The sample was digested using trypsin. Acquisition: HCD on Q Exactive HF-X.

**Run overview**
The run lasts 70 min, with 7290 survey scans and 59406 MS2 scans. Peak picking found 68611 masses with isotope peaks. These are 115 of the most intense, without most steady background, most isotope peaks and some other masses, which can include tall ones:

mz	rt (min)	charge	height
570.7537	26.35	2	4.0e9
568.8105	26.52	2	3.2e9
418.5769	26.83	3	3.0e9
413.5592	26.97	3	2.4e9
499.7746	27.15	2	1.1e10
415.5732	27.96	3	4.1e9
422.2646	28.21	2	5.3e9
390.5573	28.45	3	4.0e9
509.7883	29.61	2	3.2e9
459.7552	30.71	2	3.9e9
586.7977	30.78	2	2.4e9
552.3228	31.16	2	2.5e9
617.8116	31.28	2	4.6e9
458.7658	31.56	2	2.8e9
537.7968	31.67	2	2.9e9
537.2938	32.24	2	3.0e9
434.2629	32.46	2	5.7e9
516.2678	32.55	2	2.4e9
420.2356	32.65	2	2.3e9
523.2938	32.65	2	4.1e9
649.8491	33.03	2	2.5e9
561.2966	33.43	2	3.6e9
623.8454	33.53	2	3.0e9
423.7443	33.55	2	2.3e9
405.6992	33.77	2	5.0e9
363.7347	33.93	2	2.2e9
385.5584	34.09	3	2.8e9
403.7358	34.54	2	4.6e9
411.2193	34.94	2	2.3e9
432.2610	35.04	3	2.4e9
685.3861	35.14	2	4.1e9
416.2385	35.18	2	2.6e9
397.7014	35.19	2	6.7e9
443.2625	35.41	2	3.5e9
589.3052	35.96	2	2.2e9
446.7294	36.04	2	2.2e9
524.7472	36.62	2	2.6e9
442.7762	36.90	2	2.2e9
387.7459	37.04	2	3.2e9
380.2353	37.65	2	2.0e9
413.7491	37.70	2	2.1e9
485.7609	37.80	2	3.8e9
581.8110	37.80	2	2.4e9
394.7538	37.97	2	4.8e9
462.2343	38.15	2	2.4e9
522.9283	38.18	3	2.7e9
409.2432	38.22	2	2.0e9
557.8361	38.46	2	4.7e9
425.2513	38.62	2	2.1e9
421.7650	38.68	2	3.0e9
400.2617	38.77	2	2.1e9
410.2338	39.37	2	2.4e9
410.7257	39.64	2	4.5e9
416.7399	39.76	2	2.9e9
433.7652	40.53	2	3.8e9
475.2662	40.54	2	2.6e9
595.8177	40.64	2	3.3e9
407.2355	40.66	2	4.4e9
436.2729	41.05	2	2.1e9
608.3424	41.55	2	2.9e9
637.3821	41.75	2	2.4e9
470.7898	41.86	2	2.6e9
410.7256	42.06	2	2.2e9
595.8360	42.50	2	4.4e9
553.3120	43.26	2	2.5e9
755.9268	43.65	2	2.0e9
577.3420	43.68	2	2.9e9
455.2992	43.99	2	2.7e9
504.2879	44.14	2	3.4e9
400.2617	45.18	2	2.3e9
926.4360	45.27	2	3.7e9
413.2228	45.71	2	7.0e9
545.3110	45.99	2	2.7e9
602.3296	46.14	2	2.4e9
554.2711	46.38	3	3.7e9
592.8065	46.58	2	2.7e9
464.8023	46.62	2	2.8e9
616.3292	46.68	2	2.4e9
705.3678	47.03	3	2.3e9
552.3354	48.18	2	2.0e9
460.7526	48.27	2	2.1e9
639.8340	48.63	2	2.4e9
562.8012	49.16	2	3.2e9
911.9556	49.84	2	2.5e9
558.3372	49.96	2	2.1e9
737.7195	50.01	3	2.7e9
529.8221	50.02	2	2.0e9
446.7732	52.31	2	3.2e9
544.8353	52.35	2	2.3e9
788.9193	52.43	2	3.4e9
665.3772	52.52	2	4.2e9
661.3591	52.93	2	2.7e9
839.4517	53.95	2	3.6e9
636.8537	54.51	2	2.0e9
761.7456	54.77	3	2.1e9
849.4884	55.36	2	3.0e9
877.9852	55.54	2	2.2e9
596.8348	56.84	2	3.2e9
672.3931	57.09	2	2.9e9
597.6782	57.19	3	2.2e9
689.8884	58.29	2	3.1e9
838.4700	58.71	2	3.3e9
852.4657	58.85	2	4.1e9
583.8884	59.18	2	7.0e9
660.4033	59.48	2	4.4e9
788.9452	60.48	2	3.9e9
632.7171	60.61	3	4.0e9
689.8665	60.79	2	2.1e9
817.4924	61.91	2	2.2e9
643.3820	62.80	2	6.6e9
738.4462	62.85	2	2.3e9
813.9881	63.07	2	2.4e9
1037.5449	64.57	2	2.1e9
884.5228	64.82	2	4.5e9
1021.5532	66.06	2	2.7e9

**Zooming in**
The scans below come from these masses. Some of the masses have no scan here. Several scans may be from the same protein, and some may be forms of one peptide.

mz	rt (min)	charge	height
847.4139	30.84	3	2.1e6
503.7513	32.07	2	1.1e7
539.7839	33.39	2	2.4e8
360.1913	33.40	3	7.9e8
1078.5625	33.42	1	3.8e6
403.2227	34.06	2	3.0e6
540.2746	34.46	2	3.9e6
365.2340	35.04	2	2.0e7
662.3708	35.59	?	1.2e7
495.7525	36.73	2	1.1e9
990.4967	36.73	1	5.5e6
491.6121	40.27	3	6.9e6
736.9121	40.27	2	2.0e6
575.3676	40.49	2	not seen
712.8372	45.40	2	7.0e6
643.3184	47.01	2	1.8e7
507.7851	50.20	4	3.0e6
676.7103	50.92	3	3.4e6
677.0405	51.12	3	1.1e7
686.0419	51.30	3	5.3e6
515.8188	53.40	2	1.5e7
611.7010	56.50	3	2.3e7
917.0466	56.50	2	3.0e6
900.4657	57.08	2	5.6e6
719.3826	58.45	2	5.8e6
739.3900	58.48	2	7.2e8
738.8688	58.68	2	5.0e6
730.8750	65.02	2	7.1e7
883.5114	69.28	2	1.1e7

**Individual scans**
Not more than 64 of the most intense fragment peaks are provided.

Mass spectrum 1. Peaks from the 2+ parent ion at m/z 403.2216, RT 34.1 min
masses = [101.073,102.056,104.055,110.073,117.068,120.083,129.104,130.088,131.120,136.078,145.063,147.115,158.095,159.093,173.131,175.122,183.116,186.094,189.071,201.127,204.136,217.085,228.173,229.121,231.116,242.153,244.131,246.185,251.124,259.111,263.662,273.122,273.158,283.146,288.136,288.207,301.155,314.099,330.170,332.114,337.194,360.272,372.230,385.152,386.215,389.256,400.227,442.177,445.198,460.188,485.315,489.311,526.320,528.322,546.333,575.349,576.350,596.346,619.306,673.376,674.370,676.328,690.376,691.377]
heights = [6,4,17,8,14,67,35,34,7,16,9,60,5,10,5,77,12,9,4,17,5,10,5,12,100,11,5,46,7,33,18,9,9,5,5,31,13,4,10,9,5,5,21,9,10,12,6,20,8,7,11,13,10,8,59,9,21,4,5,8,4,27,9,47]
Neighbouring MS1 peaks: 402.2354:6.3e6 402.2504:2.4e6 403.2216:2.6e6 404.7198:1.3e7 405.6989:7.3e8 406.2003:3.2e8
Best hit: none found

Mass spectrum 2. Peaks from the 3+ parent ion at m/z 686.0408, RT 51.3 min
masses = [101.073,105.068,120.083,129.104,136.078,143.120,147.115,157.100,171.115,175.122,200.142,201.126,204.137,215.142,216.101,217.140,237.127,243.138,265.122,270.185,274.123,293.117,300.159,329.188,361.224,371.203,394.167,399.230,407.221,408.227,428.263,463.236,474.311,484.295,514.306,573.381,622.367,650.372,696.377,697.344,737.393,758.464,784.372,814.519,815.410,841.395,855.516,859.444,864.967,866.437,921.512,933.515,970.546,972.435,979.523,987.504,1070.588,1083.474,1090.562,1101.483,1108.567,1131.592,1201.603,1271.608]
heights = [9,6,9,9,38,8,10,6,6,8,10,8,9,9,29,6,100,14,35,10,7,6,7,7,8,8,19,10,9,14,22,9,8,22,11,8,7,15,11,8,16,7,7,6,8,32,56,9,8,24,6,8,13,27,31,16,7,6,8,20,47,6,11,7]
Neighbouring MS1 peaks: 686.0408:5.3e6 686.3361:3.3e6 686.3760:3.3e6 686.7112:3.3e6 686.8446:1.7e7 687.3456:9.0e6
Best hit: RVDIPS(+27.99)YQVDPGQVISVR [0.85]
Annotation: 101.073 -> immonium Q, 120.083 -> b2-NH3 2+, 136.078 -> immonium Y, 175.122 -> y1, 361.224 -> y3, 428.263 -> y8 2+, 474.311 -> y4, 484.295 -> b4, 573.381 -> y5, 696.377 -> b6, 758.464 -> y7, 855.516 -> y8, 859.444 -> b7, 970.546 -> y9, 987.504 -> b8, 1201.603 -> b10

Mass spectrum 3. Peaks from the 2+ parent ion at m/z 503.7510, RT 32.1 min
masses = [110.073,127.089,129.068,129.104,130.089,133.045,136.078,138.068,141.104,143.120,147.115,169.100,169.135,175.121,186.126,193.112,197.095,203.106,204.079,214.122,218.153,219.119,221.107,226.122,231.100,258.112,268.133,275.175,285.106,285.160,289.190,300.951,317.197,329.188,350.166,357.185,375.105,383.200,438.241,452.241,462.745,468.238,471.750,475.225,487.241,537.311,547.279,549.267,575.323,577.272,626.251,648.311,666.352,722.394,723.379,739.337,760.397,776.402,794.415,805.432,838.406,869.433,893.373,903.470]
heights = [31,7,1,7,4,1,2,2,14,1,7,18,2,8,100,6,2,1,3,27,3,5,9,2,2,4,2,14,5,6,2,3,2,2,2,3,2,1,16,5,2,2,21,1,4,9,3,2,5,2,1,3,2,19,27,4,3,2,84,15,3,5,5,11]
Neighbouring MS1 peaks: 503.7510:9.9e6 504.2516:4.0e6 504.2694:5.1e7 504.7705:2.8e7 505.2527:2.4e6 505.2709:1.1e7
Best hit: HM(+15.99)FGITER [0.90]
Annotation: 110.073 -> immonium H, 175.121 -> y1, 221.107 -> b2-CH4SO, 285.106 -> b2, 471.750 -> p-CH4SO 2+, 575.323 -> y5, 722.394 -> y6, 805.432 -> y7-CH4SO, 869.433 -> y7

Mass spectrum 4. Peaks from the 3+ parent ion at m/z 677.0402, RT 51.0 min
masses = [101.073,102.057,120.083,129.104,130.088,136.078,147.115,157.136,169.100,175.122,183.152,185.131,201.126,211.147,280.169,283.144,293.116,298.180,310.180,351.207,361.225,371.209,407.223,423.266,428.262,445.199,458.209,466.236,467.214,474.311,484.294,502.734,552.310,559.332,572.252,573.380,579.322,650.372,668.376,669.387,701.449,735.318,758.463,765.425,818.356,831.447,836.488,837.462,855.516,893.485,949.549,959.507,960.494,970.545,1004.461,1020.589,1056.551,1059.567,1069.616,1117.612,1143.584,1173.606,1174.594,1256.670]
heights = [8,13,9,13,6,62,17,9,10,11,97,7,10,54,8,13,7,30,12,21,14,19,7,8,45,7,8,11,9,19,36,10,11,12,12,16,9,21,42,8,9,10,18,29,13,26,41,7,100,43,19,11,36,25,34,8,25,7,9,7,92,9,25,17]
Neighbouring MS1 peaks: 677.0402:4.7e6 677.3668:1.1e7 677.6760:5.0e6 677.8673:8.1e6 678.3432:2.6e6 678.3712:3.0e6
Against scan 2, the neutral mass is about 27.00 Da lighter. Shared peaks include that scan's y1, y3, y4, y5, y7, y8, y8 2+ and y9. Moved by the same mass: that scan's b8 to 960.494, b10 to 1174.594.
Best hit: RVDIPSYQ(+0.98)VDPGQVISVR [0.98]
Annotation: 101.073 -> immonium Q, 120.083 -> b2-NH3 2+, 136.078 -> immonium Y, 175.122 -> y1, 280.169 -> internal IPS-H2O, 283.144 -> internal PGQ, 298.180 -> internal IPS, 361.225 -> y3, 371.209 -> b3, 407.223 -> b7-H2O 2+, 428.262 -> y8 2+, 474.311 -> y4, 484.294 -> b4, 573.380 -> y5, 650.372 -> b6-H2O, 668.376 -> b6, 758.463 -> y7, 831.447 -> b7, 855.516 -> y8, 960.494 -> b8, 970.545 -> y9, 1059.567 -> b9, 1069.616 -> y10, 1174.594 -> b10

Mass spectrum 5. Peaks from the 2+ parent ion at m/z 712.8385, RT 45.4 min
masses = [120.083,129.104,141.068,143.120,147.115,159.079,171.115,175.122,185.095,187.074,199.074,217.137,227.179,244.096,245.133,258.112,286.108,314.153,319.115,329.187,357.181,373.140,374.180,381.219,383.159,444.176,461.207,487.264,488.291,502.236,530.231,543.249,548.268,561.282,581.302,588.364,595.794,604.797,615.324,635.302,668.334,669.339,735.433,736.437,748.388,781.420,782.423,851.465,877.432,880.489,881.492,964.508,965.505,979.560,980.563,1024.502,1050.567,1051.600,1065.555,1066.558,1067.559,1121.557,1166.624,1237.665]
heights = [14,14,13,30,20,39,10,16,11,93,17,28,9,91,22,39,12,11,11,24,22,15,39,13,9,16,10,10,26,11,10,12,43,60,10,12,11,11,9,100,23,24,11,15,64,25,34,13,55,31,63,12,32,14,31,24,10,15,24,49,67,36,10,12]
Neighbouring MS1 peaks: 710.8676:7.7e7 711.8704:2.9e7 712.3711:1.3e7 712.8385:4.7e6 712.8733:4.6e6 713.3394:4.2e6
Best hit: ESSPFELSGGQMR [0.99]
Annotation: 120.083 -> immonium F, 175.122 -> y1, 199.074 -> b2-H2O, 286.108 -> b3-H2O, 374.180 -> internal PFE, 383.159 -> b4-H2O, 461.207 -> internal SPFE, 487.264 -> internal PFEL, 530.231 -> b5-H2O, 548.268 -> y5, 561.282 -> y10 2+, 595.794 -> y11-H2O 2+, 604.797 -> y11 2+, 635.302 -> y6, 748.388 -> y7, 877.432 -> y8, 1024.502 -> y9, 1121.557 -> y10

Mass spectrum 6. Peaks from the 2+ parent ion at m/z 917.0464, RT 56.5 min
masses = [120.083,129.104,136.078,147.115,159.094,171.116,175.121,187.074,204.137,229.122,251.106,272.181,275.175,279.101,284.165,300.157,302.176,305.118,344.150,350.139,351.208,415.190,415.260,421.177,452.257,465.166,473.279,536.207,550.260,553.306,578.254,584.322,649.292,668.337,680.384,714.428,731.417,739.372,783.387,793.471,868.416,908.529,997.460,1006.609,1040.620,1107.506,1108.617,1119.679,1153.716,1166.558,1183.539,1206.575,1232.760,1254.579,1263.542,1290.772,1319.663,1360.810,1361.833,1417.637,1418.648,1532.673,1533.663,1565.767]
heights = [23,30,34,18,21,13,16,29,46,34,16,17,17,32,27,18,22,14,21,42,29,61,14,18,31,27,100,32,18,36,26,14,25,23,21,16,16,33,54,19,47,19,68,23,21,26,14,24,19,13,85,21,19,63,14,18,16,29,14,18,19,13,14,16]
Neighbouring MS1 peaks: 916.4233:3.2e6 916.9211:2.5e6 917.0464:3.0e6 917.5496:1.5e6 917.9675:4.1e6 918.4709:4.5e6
Best hit: STLLQHLNVILQPTAGK [0.99]
Annotation: 129.104 -> y1-H2O, 147.115 -> y1, 204.137 -> y2, 275.175 -> y3, 284.165 -> b3-H2O, 302.176 -> b3, 415.260 -> b4, 473.279 -> y5, 680.384 -> b6, 714.428 -> y7, 793.471 -> b7, 908.529 -> p-NH3 2+, 1040.620 -> y10, 1119.679 -> b10, 1153.716 -> y11, 1232.760 -> b11, 1290.772 -> y12, 1360.810 -> b12
Probably co-isolated: ADIDYAWEEADTTFGK, 2+, precursor 916.42. Ions: 187.074 -> b2, 351.208 -> y3, 415.190 -> b4, 452.257 -> y4, 553.306 -> y5, 578.254 -> b5, 649.292 -> b6, 668.337 -> y6, 739.372 -> y7, 868.416 -> y8, 997.460 -> y9, 1183.539 -> y10, 1254.579 -> y11, 1532.673 -> y13

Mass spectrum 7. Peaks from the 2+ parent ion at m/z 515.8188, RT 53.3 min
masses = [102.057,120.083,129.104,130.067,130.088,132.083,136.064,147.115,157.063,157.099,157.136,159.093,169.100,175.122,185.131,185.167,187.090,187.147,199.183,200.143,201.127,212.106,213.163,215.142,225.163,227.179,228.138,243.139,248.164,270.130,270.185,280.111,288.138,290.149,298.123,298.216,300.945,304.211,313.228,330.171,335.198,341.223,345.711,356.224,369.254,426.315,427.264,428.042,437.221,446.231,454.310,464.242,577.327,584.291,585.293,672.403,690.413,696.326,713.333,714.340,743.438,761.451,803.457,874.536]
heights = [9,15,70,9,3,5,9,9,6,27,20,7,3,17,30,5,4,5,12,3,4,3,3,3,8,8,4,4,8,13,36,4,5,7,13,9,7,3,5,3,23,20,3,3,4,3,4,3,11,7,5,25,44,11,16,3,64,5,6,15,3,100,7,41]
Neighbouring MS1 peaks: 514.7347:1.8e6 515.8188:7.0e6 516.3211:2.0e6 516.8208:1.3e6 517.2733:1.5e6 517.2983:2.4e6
Best hit: GVIALLESTK [0.99]
Annotation: 102.057 -> immonium E, 129.104 -> a2, 130.088 -> y1-NH3, 147.115 -> y1, 157.099 -> b2, 157.136 -> internal IA-CO, 185.131 -> internal IA, 185.167 -> internal VI-CO, 199.183 -> internal LL-CO, 213.163 -> internal VI, 215.142 -> internal LE-CO, 227.179 -> internal LL, 243.139 -> internal LE, 248.164 -> y2, 270.185 -> b3, 298.216 -> internal IAL, 313.228 -> a4, 330.171 -> internal LES, 335.198 -> y3, 341.223 -> b4, 345.711 -> y6 2+, 356.224 -> internal LLE, 426.315 -> a5, 427.264 -> internal ALLE, 446.231 -> y4-H2O, 454.310 -> b5, 464.242 -> y4, 577.327 -> y5, 672.403 -> y6-H2O, 690.413 -> y6, 743.438 -> y7-H2O, 761.451 -> y7, 874.536 -> y8

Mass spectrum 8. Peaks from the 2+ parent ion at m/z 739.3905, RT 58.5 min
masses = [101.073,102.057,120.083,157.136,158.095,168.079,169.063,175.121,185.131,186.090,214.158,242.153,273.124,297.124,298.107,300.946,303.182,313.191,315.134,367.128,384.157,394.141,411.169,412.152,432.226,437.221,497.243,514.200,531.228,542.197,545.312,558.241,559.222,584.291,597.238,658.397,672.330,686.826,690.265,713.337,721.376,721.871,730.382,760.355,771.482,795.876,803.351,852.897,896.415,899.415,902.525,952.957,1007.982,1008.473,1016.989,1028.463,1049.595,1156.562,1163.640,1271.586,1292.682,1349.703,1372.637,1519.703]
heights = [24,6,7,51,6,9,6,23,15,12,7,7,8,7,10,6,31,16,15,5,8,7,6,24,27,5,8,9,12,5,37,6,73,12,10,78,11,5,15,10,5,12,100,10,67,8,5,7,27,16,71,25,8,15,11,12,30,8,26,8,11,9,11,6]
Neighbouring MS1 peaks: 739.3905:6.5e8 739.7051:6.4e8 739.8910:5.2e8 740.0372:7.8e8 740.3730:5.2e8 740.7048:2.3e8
Best hit: QGENFMILLEQR [0.99]
Annotation: 101.073 -> a1, 102.057 -> immonium E, 120.083 -> immonium F, 158.095 -> a2, 168.079 -> b2-H2O, 169.063 -> b2-NH3, 175.121 -> y1, 186.090 -> b2, 297.124 -> b3-H2O, 298.107 -> b3-NH3, 303.182 -> y2, 315.134 -> b3, 411.169 -> b4-H2O, 412.152 -> b4-NH3, 432.226 -> y3, 545.312 -> y4, 558.241 -> b5-H2O, 559.222 -> b5-NH3, 658.397 -> y5, 690.265 -> b6-NH3, 730.382 -> p-H2O 2+, 771.482 -> y6, 803.351 -> b7-NH3, 902.525 -> y7, 1049.595 -> y8, 1163.640 -> y9, 1292.682 -> y10, 1349.703 -> y11

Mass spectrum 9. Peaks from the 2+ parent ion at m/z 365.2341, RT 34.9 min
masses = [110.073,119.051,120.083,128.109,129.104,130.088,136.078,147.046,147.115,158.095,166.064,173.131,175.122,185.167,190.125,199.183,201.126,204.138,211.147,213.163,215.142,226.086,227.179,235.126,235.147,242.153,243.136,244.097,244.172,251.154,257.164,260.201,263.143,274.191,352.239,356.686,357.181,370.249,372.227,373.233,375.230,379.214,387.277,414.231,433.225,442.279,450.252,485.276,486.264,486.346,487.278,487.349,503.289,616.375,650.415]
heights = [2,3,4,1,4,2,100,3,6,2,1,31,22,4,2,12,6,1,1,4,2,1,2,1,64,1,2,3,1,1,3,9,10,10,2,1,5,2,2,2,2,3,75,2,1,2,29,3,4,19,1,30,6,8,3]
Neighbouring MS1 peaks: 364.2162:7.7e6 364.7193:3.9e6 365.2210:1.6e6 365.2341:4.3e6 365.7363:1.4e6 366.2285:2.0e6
Best hit: IIAGDIK [0.85]
Annotation: 129.104 -> y1-H2O, 130.088 -> y1-NH3, 147.115 -> y1, 199.183 -> a2, 227.179 -> b2, 260.201 -> y2, 375.230 -> y3, 485.276 -> y5-H2O, 486.264 -> y5-NH3, 503.289 -> y5, 616.375 -> y6

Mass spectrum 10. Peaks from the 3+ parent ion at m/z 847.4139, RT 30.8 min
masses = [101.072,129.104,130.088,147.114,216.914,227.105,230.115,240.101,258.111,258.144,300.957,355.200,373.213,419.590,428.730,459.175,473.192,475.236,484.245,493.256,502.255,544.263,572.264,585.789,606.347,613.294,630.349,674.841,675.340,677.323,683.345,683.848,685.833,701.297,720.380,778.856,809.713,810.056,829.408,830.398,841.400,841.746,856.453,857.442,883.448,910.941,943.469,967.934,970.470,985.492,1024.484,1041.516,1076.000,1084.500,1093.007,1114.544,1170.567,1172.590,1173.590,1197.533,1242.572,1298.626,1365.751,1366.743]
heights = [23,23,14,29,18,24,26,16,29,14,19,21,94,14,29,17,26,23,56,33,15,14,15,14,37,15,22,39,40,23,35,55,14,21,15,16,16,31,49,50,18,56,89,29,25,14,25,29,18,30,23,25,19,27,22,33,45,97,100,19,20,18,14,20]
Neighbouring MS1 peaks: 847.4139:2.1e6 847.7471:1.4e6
Best hit: IGGQHLNYSAEQQEEPEKEPEK [0.99]
Annotation: 101.072 -> immonium Q, 129.104 -> y1-H2O, 130.088 -> y1-NH3, 147.114 -> y1, 227.105 -> internal EP, 230.115 -> internal EQ-CO, 240.101 -> internal EQ-H2O, 258.111 -> internal EQ, 258.144 -> y2-H2O, 355.200 -> y3-H2O, 373.213 -> y3, 428.730 -> y7 2+, 475.236 -> b5-H2O, 484.245 -> y4-H2O, 493.256 -> b5, 502.255 -> y4, 585.789 -> b11 2+, 606.347 -> b6, 613.294 -> y10-NH3 2+, 630.349 -> y5, 677.323 -> y11-NH3 2+, 685.833 -> y11 2+, 720.380 -> b7, 809.713 -> y21 3+, 841.400 -> p-H2O 3+, 841.746 -> p-NH3 3+, 856.453 -> y7, 883.448 -> b8, 967.934 -> y16 2+, 970.470 -> b9, 985.492 -> y8, 1024.484 -> y17 2+, 1041.516 -> b10, 1076.000 -> b19-NH3 2+, 1084.500 -> b19 2+, 1093.007 -> y18 2+, 1114.544 -> y9, 1170.567 -> b11, 1197.533 -> b21 2+, 1242.572 -> y10, 1298.626 -> b12

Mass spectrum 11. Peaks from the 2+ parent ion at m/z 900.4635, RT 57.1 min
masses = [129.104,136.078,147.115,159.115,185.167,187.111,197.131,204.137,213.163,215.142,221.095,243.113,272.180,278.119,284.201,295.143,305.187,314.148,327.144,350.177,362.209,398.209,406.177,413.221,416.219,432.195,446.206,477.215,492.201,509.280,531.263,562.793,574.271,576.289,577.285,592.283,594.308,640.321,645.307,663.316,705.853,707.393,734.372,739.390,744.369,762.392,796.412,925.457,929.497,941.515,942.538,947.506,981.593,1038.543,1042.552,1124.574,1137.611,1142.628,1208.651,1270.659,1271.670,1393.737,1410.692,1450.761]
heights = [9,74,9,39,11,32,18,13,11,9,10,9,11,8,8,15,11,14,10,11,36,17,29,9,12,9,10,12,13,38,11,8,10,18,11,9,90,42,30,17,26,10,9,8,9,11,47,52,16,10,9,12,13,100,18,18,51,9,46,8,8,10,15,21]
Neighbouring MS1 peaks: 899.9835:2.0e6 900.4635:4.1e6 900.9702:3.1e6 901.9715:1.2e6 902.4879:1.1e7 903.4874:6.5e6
Best hit: SVYGGQAVIEGVMFGTGK [0.99]
Annotation: 129.104 -> y1-H2O, 136.078 -> immonium Y, 147.115 -> y1, 159.115 -> a2, 185.167 -> internal VI-CO, 187.111 -> b2, 204.137 -> y2, 213.163 -> internal VI, 221.095 -> internal YG, 243.113 -> internal GGQ, 278.119 -> internal YGG, 284.201 -> internal AVI, 305.187 -> y3, 314.148 -> internal GGQA, 350.177 -> b3, 362.209 -> y4, 406.177 -> internal YGGQ, 446.206 -> b5-H2O, 509.280 -> y5, 574.271 -> b6-H2O, 592.283 -> b6, 640.321 -> y6, 645.307 -> b7-H2O, 663.316 -> b7, 739.390 -> y7, 762.392 -> b8, 796.412 -> y8, 925.457 -> y9, 1038.543 -> y10, 1137.611 -> y11, 1208.651 -> y12, 1393.737 -> y14, 1450.761 -> y15

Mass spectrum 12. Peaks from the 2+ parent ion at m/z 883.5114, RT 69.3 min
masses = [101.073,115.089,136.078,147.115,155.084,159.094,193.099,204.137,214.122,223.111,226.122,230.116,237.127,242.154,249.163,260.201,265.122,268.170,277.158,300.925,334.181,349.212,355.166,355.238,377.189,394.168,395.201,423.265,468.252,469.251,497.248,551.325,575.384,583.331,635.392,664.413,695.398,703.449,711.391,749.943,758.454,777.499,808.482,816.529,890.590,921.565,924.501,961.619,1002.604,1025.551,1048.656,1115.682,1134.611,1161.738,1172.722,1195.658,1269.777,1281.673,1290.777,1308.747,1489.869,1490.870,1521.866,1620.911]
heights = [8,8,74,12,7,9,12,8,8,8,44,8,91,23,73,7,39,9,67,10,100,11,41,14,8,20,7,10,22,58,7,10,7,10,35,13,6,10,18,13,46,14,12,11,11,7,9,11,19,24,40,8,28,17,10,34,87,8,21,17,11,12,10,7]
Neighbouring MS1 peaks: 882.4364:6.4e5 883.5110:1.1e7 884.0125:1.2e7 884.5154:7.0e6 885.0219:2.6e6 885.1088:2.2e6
Best hit: YLGYPGLWLQLLTTK [0.99]
Annotation: 101.073 -> immonium Q, 136.078 -> immonium Y, 147.115 -> y1, 159.094 -> immonium W, 249.163 -> a2, 268.170 -> internal PGL, 277.158 -> b2, 334.181 -> b3, 349.212 -> y3, 355.238 -> internal LQL, 469.251 -> a4, 497.248 -> b4, 575.384 -> y5, 635.392 -> y11 2+, 695.398 -> internal PGLWLQ, 703.449 -> y6, 816.529 -> y7, 1002.604 -> y8, 1172.722 -> y10, 1269.777 -> y11, 1489.869 -> y13, 1490.870 -> y13 13C

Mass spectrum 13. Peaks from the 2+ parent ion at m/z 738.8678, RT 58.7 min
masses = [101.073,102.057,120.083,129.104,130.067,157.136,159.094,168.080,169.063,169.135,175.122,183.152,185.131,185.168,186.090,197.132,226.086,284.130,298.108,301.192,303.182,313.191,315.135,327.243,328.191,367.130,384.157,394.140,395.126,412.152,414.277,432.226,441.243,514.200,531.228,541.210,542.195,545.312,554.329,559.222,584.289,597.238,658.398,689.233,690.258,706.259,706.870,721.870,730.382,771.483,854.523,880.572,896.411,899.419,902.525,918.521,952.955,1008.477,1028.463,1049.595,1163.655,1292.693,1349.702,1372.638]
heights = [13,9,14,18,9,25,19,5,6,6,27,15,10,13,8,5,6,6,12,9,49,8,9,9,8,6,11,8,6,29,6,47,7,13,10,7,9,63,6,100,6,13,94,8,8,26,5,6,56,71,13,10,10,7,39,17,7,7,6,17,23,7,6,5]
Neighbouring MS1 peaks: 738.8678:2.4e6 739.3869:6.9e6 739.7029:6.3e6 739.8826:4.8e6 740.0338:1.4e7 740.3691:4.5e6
Against scan 8, this peptide measures about 1.05 Da lighter. The peaks in common include that scan's y1, y2, y3, y4, y5 and y6.
Best hit: (-17.03)-QGENFM(+15.99)ILLEQR [0.90]
Annotation: 101.073 -> immonium Q, 102.057 -> immonium E, 120.083 -> immonium F, 169.063 -> b2, 175.122 -> y1, 298.108 -> b3, 303.182 -> y2, 384.157 -> a4, 394.140 -> b4-H2O, 395.126 -> b4-NH3, 412.152 -> b4, 432.226 -> y3, 531.228 -> a5, 541.210 -> b5-H2O, 542.195 -> b5-NH3, 545.312 -> y4, 559.222 -> b5, 658.398 -> y5, 689.233 -> b6-NH3, 706.259 -> b6, 706.870 -> p-CH4SO 2+, 771.483 -> y6, 854.523 -> y7-CH4SO, 918.521 -> y7

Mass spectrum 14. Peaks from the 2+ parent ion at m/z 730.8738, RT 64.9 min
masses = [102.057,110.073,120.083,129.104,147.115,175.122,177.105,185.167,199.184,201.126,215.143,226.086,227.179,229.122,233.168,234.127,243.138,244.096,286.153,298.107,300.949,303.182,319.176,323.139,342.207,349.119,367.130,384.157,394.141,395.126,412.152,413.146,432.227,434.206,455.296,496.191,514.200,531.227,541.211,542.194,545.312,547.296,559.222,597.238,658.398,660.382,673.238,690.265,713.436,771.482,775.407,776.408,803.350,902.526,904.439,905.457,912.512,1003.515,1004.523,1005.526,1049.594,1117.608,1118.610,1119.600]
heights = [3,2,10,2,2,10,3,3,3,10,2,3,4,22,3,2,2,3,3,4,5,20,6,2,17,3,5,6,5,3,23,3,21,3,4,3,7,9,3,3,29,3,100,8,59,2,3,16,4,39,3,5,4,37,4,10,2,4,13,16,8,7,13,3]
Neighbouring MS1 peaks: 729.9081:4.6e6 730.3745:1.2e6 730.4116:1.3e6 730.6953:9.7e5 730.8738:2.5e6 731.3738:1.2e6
Relative to scan 13, the neutral mass is about 15.99 Da lighter. Shared peaks include that scan's b4, b5, y1, y2, y3, y4, y5 and y6. Shifted by that mass: scan 13's b6 to 690.265, y7 to 902.526.
Best hit: (-17.03)-QGENFMILLEQR [0.99]
Annotation: 102.057 -> immonium E, 120.083 -> immonium F, 175.122 -> y1, 199.184 -> internal IL-CO, 215.143 -> internal LE-CO, 226.086 -> internal EN-H2O, 227.179 -> internal IL, 243.138 -> internal LE, 244.096 -> internal EN, 286.153 -> y2-NH3, 298.107 -> b3, 303.182 -> y2, 384.157 -> a4, 394.141 -> b4-H2O, 395.126 -> b4-NH3, 412.152 -> b4, 432.227 -> y3, 531.227 -> a5, 541.211 -> b5-H2O, 542.194 -> b5-NH3, 545.312 -> y4, 559.222 -> b5, 658.398 -> y5, 673.238 -> b6-NH3, 690.265 -> b6, 771.482 -> y6, 803.350 -> b7, 902.526 -> y7, 1049.594 -> y8
Probably co-isolated: DILIVEDIIDSGR, 2+, precursor 729.41. Ions: 229.122 -> b2, 319.176 -> y3, 342.207 -> b3, 434.206 -> y4, 455.296 -> b4, 775.407 -> y7, 1003.515 -> y9

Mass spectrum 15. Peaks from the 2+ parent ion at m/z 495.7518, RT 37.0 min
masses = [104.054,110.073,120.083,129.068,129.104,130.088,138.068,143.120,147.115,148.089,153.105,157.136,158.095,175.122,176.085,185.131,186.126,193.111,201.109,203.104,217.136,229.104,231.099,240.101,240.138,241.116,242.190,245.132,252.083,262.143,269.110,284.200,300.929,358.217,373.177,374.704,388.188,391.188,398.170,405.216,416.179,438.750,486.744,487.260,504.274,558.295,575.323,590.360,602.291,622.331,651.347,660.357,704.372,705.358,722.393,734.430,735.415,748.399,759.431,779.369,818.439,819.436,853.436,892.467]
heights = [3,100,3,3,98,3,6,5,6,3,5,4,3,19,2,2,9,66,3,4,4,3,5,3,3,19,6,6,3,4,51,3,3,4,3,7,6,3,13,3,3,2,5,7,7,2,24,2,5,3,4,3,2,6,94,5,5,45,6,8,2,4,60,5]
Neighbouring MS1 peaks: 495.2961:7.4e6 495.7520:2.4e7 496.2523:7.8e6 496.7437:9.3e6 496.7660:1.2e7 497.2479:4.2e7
Compared with scan 3, the neutral mass is about 16.00 Da lighter. Shared peaks include that scan's y1, y5 and y6. Shifted by that mass: scan 3's b2 to 269.110, y7 to 853.436.
Best hit: HMFGITER [0.99]
Annotation: 104.054 -> immonium M, 110.073 -> immonium H, 120.083 -> immonium F, 158.095 -> y1-NH3, 175.122 -> y1, 203.104 -> internal TE-CO, 231.099 -> internal TE, 241.116 -> a2, 269.110 -> b2, 388.188 -> a3, 398.170 -> b3-H2O, 405.216 -> y3, 416.179 -> b3, 486.744 -> p-H2O 2+, 558.295 -> y5-NH3, 575.323 -> y5, 722.393 -> y6, 853.436 -> y7

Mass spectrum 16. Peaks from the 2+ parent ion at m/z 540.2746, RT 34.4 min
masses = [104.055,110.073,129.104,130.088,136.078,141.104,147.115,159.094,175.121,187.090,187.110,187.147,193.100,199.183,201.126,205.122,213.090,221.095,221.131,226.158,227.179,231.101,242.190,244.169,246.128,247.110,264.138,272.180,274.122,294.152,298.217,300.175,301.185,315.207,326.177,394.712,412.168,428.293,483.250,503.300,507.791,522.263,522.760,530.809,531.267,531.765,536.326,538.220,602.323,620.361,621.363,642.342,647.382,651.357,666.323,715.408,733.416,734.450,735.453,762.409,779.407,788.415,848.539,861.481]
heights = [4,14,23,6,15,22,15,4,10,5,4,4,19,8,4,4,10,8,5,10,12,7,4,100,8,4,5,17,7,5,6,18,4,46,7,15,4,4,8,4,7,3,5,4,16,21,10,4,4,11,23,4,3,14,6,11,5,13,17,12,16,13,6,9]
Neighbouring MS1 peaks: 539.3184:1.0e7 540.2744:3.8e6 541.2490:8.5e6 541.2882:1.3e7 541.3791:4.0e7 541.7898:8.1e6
Best hit: QYHN(+0.98)TFLR [0.75]
Annotation: 110.073 -> immonium H, 136.078 -> immonium Y, 175.121 -> y1, 264.138 -> a2, 274.122 -> b2-H2O, 394.712 -> y6 2+, 412.168 -> b3-NH3, 531.267 -> p-H2O 2+, 531.765 -> p-NH3 2+, 536.326 -> y4, 651.357 -> y5, 788.415 -> y6

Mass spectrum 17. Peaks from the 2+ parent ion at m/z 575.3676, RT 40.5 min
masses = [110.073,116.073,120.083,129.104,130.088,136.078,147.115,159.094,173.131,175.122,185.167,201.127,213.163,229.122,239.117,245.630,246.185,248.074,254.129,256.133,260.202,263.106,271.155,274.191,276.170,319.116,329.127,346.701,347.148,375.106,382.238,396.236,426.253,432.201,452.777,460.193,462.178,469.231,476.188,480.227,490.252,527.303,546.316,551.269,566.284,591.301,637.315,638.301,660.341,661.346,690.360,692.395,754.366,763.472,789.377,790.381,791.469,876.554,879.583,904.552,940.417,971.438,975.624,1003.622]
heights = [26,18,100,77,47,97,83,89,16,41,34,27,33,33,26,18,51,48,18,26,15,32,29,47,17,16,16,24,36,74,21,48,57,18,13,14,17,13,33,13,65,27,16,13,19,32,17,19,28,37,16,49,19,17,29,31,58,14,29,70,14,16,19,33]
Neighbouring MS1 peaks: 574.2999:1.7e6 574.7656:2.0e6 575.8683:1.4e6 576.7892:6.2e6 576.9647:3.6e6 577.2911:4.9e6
Best hit: NRPPLNVLVK [0.99]
Annotation: 129.104 -> y1-H2O, 130.088 -> y1-NH3, 147.115 -> y1, 246.185 -> y2, 254.129 -> b2-NH3, 271.155 -> b2, 346.701 -> b6 2+, 396.236 -> b7 2+, 452.777 -> b8 2+, 692.395 -> b6, 763.472 -> a7, 791.469 -> b7, 876.554 -> a8, 879.583 -> y8, 904.552 -> b8, 975.624 -> a9, 1003.622 -> b9

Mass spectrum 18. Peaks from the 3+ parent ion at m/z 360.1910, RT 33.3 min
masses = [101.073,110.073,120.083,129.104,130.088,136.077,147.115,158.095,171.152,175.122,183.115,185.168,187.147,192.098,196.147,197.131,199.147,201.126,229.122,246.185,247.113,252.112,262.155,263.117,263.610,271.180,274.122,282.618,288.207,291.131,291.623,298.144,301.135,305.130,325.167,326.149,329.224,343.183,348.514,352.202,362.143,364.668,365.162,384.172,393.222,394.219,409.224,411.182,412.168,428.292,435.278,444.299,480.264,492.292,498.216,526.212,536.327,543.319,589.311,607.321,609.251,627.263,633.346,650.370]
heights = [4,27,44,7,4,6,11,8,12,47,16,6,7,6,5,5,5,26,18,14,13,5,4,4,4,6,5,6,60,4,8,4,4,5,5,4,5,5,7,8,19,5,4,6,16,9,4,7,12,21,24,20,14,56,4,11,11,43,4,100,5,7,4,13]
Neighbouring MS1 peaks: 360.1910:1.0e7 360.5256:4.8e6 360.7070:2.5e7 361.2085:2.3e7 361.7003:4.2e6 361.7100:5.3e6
Best hit: QYHNTFLR [0.99]
Annotation: 101.073 -> a1, 110.073 -> immonium H, 120.083 -> immonium F, 136.077 -> immonium Y, 158.095 -> y1-NH3, 175.122 -> y1, 263.117 -> b4-H2O 2+, 263.610 -> b4-NH3 2+, 271.180 -> y2-NH3, 274.122 -> b2-H2O, 288.207 -> y2, 394.219 -> y6 2+, 411.182 -> b3-H2O, 412.168 -> b3-NH3, 435.278 -> y3, 526.212 -> b4-NH3, 536.327 -> y4, 627.263 -> b5-NH3, 633.346 -> y5-NH3, 650.370 -> y5

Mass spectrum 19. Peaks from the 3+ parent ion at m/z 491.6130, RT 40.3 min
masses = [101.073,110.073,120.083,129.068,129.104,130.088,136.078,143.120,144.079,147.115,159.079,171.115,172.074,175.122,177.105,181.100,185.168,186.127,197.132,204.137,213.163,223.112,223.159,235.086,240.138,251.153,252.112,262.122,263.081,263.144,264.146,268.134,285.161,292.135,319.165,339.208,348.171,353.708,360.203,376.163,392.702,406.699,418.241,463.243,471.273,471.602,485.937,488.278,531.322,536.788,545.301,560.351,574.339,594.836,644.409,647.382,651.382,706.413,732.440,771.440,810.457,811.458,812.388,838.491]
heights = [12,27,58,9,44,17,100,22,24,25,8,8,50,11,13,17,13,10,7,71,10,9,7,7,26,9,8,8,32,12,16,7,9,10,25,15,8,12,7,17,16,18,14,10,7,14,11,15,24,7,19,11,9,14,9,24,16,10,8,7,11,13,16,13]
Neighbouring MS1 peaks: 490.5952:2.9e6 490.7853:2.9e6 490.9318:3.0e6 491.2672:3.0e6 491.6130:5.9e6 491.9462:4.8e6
Best hit: (+43.01)-QLVNHGHILVDGK [0.85]
Annotation: 101.073 -> immonium Q, 110.073 -> immonium H, 129.104 -> y1-H2O, 130.088 -> y1-NH3, 144.079 -> a1, 147.115 -> y1, 172.074 -> b1, 186.127 -> y2-H2O, 204.137 -> y2, 268.134 -> b2-NH3, 285.161 -> b2, 319.165 -> y3, 406.699 -> b7-NH3 2+, 463.243 -> b8-NH3 2+, 485.937 -> p-NH3 3+, 488.278 -> y9 2+, 531.322 -> y5, 536.788 -> y10-NH3 2+, 545.301 -> y10 2+, 594.836 -> y11 2+, 644.409 -> y6, 651.382 -> y12 2+, 812.388 -> b7-NH3, 838.491 -> y8

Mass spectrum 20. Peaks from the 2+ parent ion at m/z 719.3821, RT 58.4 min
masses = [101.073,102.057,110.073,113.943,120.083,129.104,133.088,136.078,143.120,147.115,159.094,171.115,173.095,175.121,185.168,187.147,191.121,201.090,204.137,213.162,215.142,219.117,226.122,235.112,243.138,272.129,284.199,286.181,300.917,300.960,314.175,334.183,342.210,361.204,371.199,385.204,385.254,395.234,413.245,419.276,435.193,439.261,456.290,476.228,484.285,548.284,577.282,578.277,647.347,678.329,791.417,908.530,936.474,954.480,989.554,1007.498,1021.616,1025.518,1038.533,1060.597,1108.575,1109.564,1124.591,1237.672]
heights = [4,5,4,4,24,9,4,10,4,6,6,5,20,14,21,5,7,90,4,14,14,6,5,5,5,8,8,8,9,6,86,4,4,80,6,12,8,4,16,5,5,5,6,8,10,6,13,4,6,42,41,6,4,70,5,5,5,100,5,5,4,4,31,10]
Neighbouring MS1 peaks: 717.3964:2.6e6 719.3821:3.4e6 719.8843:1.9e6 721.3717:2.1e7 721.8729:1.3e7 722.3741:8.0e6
Best hit: AELVAYLTTDWR [0.99]
Annotation: 102.057 -> immonium E, 136.078 -> immonium Y, 143.120 -> internal VA-CO, 159.094 -> immonium W, 171.115 -> internal VA, 173.095 -> a2, 175.121 -> y1, 185.168 -> internal LV-CO, 187.147 -> internal LT-CO, 201.090 -> b2, 213.162 -> internal LV, 215.142 -> internal LT, 235.112 -> internal AY, 243.138 -> internal EL, 284.199 -> internal LVA, 286.181 -> a3, 314.175 -> b3, 334.183 -> internal VAY, 342.210 -> internal ELV, 361.204 -> y2, 395.234 -> b4-H2O, 413.245 -> b4, 456.290 -> a5, 476.228 -> y3, 484.285 -> b5, 577.282 -> y4, 647.347 -> b6, 678.329 -> y5, 791.417 -> y6, 936.474 -> y7-H2O, 954.480 -> y7, 1025.518 -> y8, 1124.591 -> y9, 1237.672 -> y10

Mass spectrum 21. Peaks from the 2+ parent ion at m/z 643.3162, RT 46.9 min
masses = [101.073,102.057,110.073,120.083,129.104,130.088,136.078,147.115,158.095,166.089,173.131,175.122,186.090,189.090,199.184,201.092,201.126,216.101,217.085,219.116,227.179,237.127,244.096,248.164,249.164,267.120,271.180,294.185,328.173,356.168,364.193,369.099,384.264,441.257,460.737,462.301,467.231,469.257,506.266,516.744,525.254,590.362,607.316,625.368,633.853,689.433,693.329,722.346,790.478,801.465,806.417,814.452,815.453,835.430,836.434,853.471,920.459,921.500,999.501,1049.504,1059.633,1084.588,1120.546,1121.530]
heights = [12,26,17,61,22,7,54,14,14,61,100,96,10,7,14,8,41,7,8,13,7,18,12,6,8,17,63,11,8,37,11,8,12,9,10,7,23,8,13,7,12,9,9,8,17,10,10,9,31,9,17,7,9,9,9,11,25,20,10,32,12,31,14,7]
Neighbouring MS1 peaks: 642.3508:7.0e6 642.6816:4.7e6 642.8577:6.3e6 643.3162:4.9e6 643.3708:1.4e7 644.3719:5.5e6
Best hit: SELHPEINEAF [0.99]
Annotation: 102.057 -> immonium E, 110.073 -> immonium H, 120.083 -> immonium F, 166.089 -> y1, 189.090 -> a2, 217.085 -> b2, 219.116 -> y2-H2O, 237.127 -> y2, 460.737 -> b8 2+, 467.231 -> b4, 516.744 -> b9-NH3 2+, 525.254 -> b9 2+, 693.329 -> b6, 722.346 -> y6, 806.417 -> b7, 920.459 -> b8, 1049.504 -> b9, 1120.546 -> b10

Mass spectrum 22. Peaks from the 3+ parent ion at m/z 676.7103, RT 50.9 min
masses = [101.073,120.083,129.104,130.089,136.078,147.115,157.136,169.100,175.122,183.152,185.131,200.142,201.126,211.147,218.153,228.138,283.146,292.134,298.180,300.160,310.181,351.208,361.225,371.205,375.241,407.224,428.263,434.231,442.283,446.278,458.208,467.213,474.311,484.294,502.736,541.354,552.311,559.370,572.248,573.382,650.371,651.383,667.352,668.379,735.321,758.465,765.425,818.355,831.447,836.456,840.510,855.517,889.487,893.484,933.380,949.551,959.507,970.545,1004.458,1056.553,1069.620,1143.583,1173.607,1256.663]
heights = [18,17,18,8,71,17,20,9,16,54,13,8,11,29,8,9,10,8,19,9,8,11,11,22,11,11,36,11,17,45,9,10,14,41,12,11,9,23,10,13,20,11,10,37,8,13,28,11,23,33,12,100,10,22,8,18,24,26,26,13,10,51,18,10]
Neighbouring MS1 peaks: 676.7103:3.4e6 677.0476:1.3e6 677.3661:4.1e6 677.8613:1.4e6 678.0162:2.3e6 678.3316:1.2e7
Compared with scan 4, the neutral mass is about 0.99 Da lighter. The peaks in common include that scan's y3, y4, y5, y7, y8, y8 2+, y9 and y10. Shifted by that mass: that scan's b8 to 959.507, b10 to 1173.607.
Best hit: RVDIPSYQVDPGQVISVR [0.99]
Annotation: 101.073 -> immonium Q, 120.083 -> b2-NH3 2+, 136.078 -> immonium Y, 175.122 -> y1, 183.152 -> internal IP-CO, 200.142 -> internal QV-CO, 201.126 -> internal IS, 211.147 -> internal IP, 228.138 -> internal QV, 283.146 -> internal PGQ, 292.134 -> internal YQ, 298.180 -> internal IPS, 361.225 -> y3, 371.205 -> b3, 407.224 -> b7-H2O 2+, 428.263 -> y8 2+, 474.311 -> y4, 484.294 -> b4, 573.382 -> y5, 650.371 -> b6-H2O, 668.379 -> b6, 758.465 -> y7, 831.447 -> b7, 855.517 -> y8, 959.507 -> b8, 970.545 -> y9, 1069.620 -> y10, 1173.607 -> b10

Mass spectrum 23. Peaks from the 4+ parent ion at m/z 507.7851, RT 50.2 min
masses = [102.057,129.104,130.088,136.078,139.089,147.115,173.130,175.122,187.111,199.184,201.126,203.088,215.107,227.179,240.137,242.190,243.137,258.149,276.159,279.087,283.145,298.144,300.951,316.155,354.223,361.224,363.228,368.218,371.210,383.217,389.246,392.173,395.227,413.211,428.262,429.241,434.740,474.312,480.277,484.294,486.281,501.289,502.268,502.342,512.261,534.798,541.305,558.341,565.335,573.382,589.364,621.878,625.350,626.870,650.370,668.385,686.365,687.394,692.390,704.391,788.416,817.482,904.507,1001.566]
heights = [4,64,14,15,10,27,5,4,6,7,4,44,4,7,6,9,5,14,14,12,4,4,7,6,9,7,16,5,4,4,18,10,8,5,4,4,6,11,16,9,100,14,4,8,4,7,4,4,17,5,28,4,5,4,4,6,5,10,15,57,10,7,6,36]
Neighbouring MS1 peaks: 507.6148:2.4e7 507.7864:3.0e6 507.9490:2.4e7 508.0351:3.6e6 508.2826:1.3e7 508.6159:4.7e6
The same neutral mass as scan 22, at another charge. Recurring here: that scan's b3, b4, b6, y1, y3, y4, y5 and y8 2+.
Best hit: RVDIPSYQVDPGQVISVR [0.90]
Annotation: 136.078 -> immonium Y, 175.122 -> y1, 361.224 -> y3, 371.210 -> b3, 428.262 -> y8 2+, 474.312 -> y4, 484.294 -> b4, 573.382 -> y5, 650.370 -> b6-H2O, 668.385 -> b6
Probably co-isolated: MM(+15.99)IKPSIDSLLEK, 3+, precursor 507.61. Ions: 147.115 -> y1, 276.159 -> y2, 279.087 -> b2, 389.246 -> y3, 392.173 -> b3, 589.364 -> y5, 704.391 -> y6, 817.482 -> y7, 1001.566 -> y9

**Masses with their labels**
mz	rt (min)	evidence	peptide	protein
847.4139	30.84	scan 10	IGGQHLNYSAEQQEEPEKEPEK	DUF1385 domain-containing protein (A0A2X0RZM5)
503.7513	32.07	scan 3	HM(+15.99)FGITER	rpsD
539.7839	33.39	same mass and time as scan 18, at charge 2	QYHNTFLR	rpsD
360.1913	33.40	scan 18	QYHNTFLR	rpsD
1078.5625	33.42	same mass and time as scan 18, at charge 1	QYHNTFLR	rpsD
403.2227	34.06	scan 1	unlabelled	-
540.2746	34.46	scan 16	QYHN(+0.98)TFLR (uncertain)	rpsD, if the peptide is right
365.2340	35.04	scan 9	IIAGDIK	BMP family ABC transporter substrate-binding protein (A0AB35FXU1)
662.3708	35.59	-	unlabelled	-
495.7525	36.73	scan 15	HMFGITER	rpsD
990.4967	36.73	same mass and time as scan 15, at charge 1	HMFGITER	rpsD
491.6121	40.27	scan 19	(+43.01)-QLVNHGHILVDGK	rpsD
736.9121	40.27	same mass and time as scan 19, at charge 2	(+43.01)-QLVNHGHILVDGK	rpsD
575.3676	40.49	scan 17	NRPPLNVLVK	XRE family transcriptional regulator (A0A291BWE1)
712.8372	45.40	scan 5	ESSPFELSGGQMR	ecfAB
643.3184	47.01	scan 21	SELHPEINEAF	rpsD
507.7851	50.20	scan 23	RVDIPSYQVDPGQVISVR	rpsD
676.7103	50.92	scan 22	RVDIPSYQVDPGQVISVR	rpsD
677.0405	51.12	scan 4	RVDIPSYQ(+0.98)VDPGQVISVR	rpsD
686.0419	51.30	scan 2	RVDIPS(+27.99)YQVDPGQVISVR	rpsD
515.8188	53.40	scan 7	GVIALLESTK	DUF1385 domain-containing protein (A0A2X0RZM5)
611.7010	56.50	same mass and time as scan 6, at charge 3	STLLQHLNVILQPTAGK	ecfAB
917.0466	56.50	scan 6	STLLQHLNVILQPTAGK	ecfAB
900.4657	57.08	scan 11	SVYGGQAVIEGVMFGTGK	DUF1385 domain-containing protein (A0A2X0RZM5)
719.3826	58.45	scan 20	AELVAYLTTDWR	ecfAB
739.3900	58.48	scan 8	QGENFMILLEQR	rpsD
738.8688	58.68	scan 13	(-17.03)-QGENFM(+15.99)ILLEQR	rpsD
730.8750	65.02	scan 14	(-17.03)-QGENFMILLEQR	rpsD
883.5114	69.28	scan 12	YLGYPGLWLQLLTTK	DUF1385 domain-containing protein (A0A2X0RZM5)

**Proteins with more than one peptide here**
- Scans 2, 3, 4, 8, 13, 14, 15, 18, 19, 21, 22 and 23: 6 peptides of Small ribosomal subunit protein uS4 (rpsD, A0A1D2KMZ7). These scans cover residues 59-74, 82-93, 112-142 and 183-193 of its 200 residues. Scan 16 may belong here too.
- Scans 5, 6 and 20: 3 peptides of Energy-coupling factor transporter ATP-binding protein EcfA2 (ecfAB, A0A1D2KUS5). These scans cover residues 47-63, 140-152 and 273-284 of its 290 residues.
- Scans 7, 10, 11 and 12: 4 peptides of DUF1385 domain-containing protein (BTBSAS_100038, A0A2X0RZM5). These scans cover residues 6-23, 60-91 and 264-278 of its 325 residues.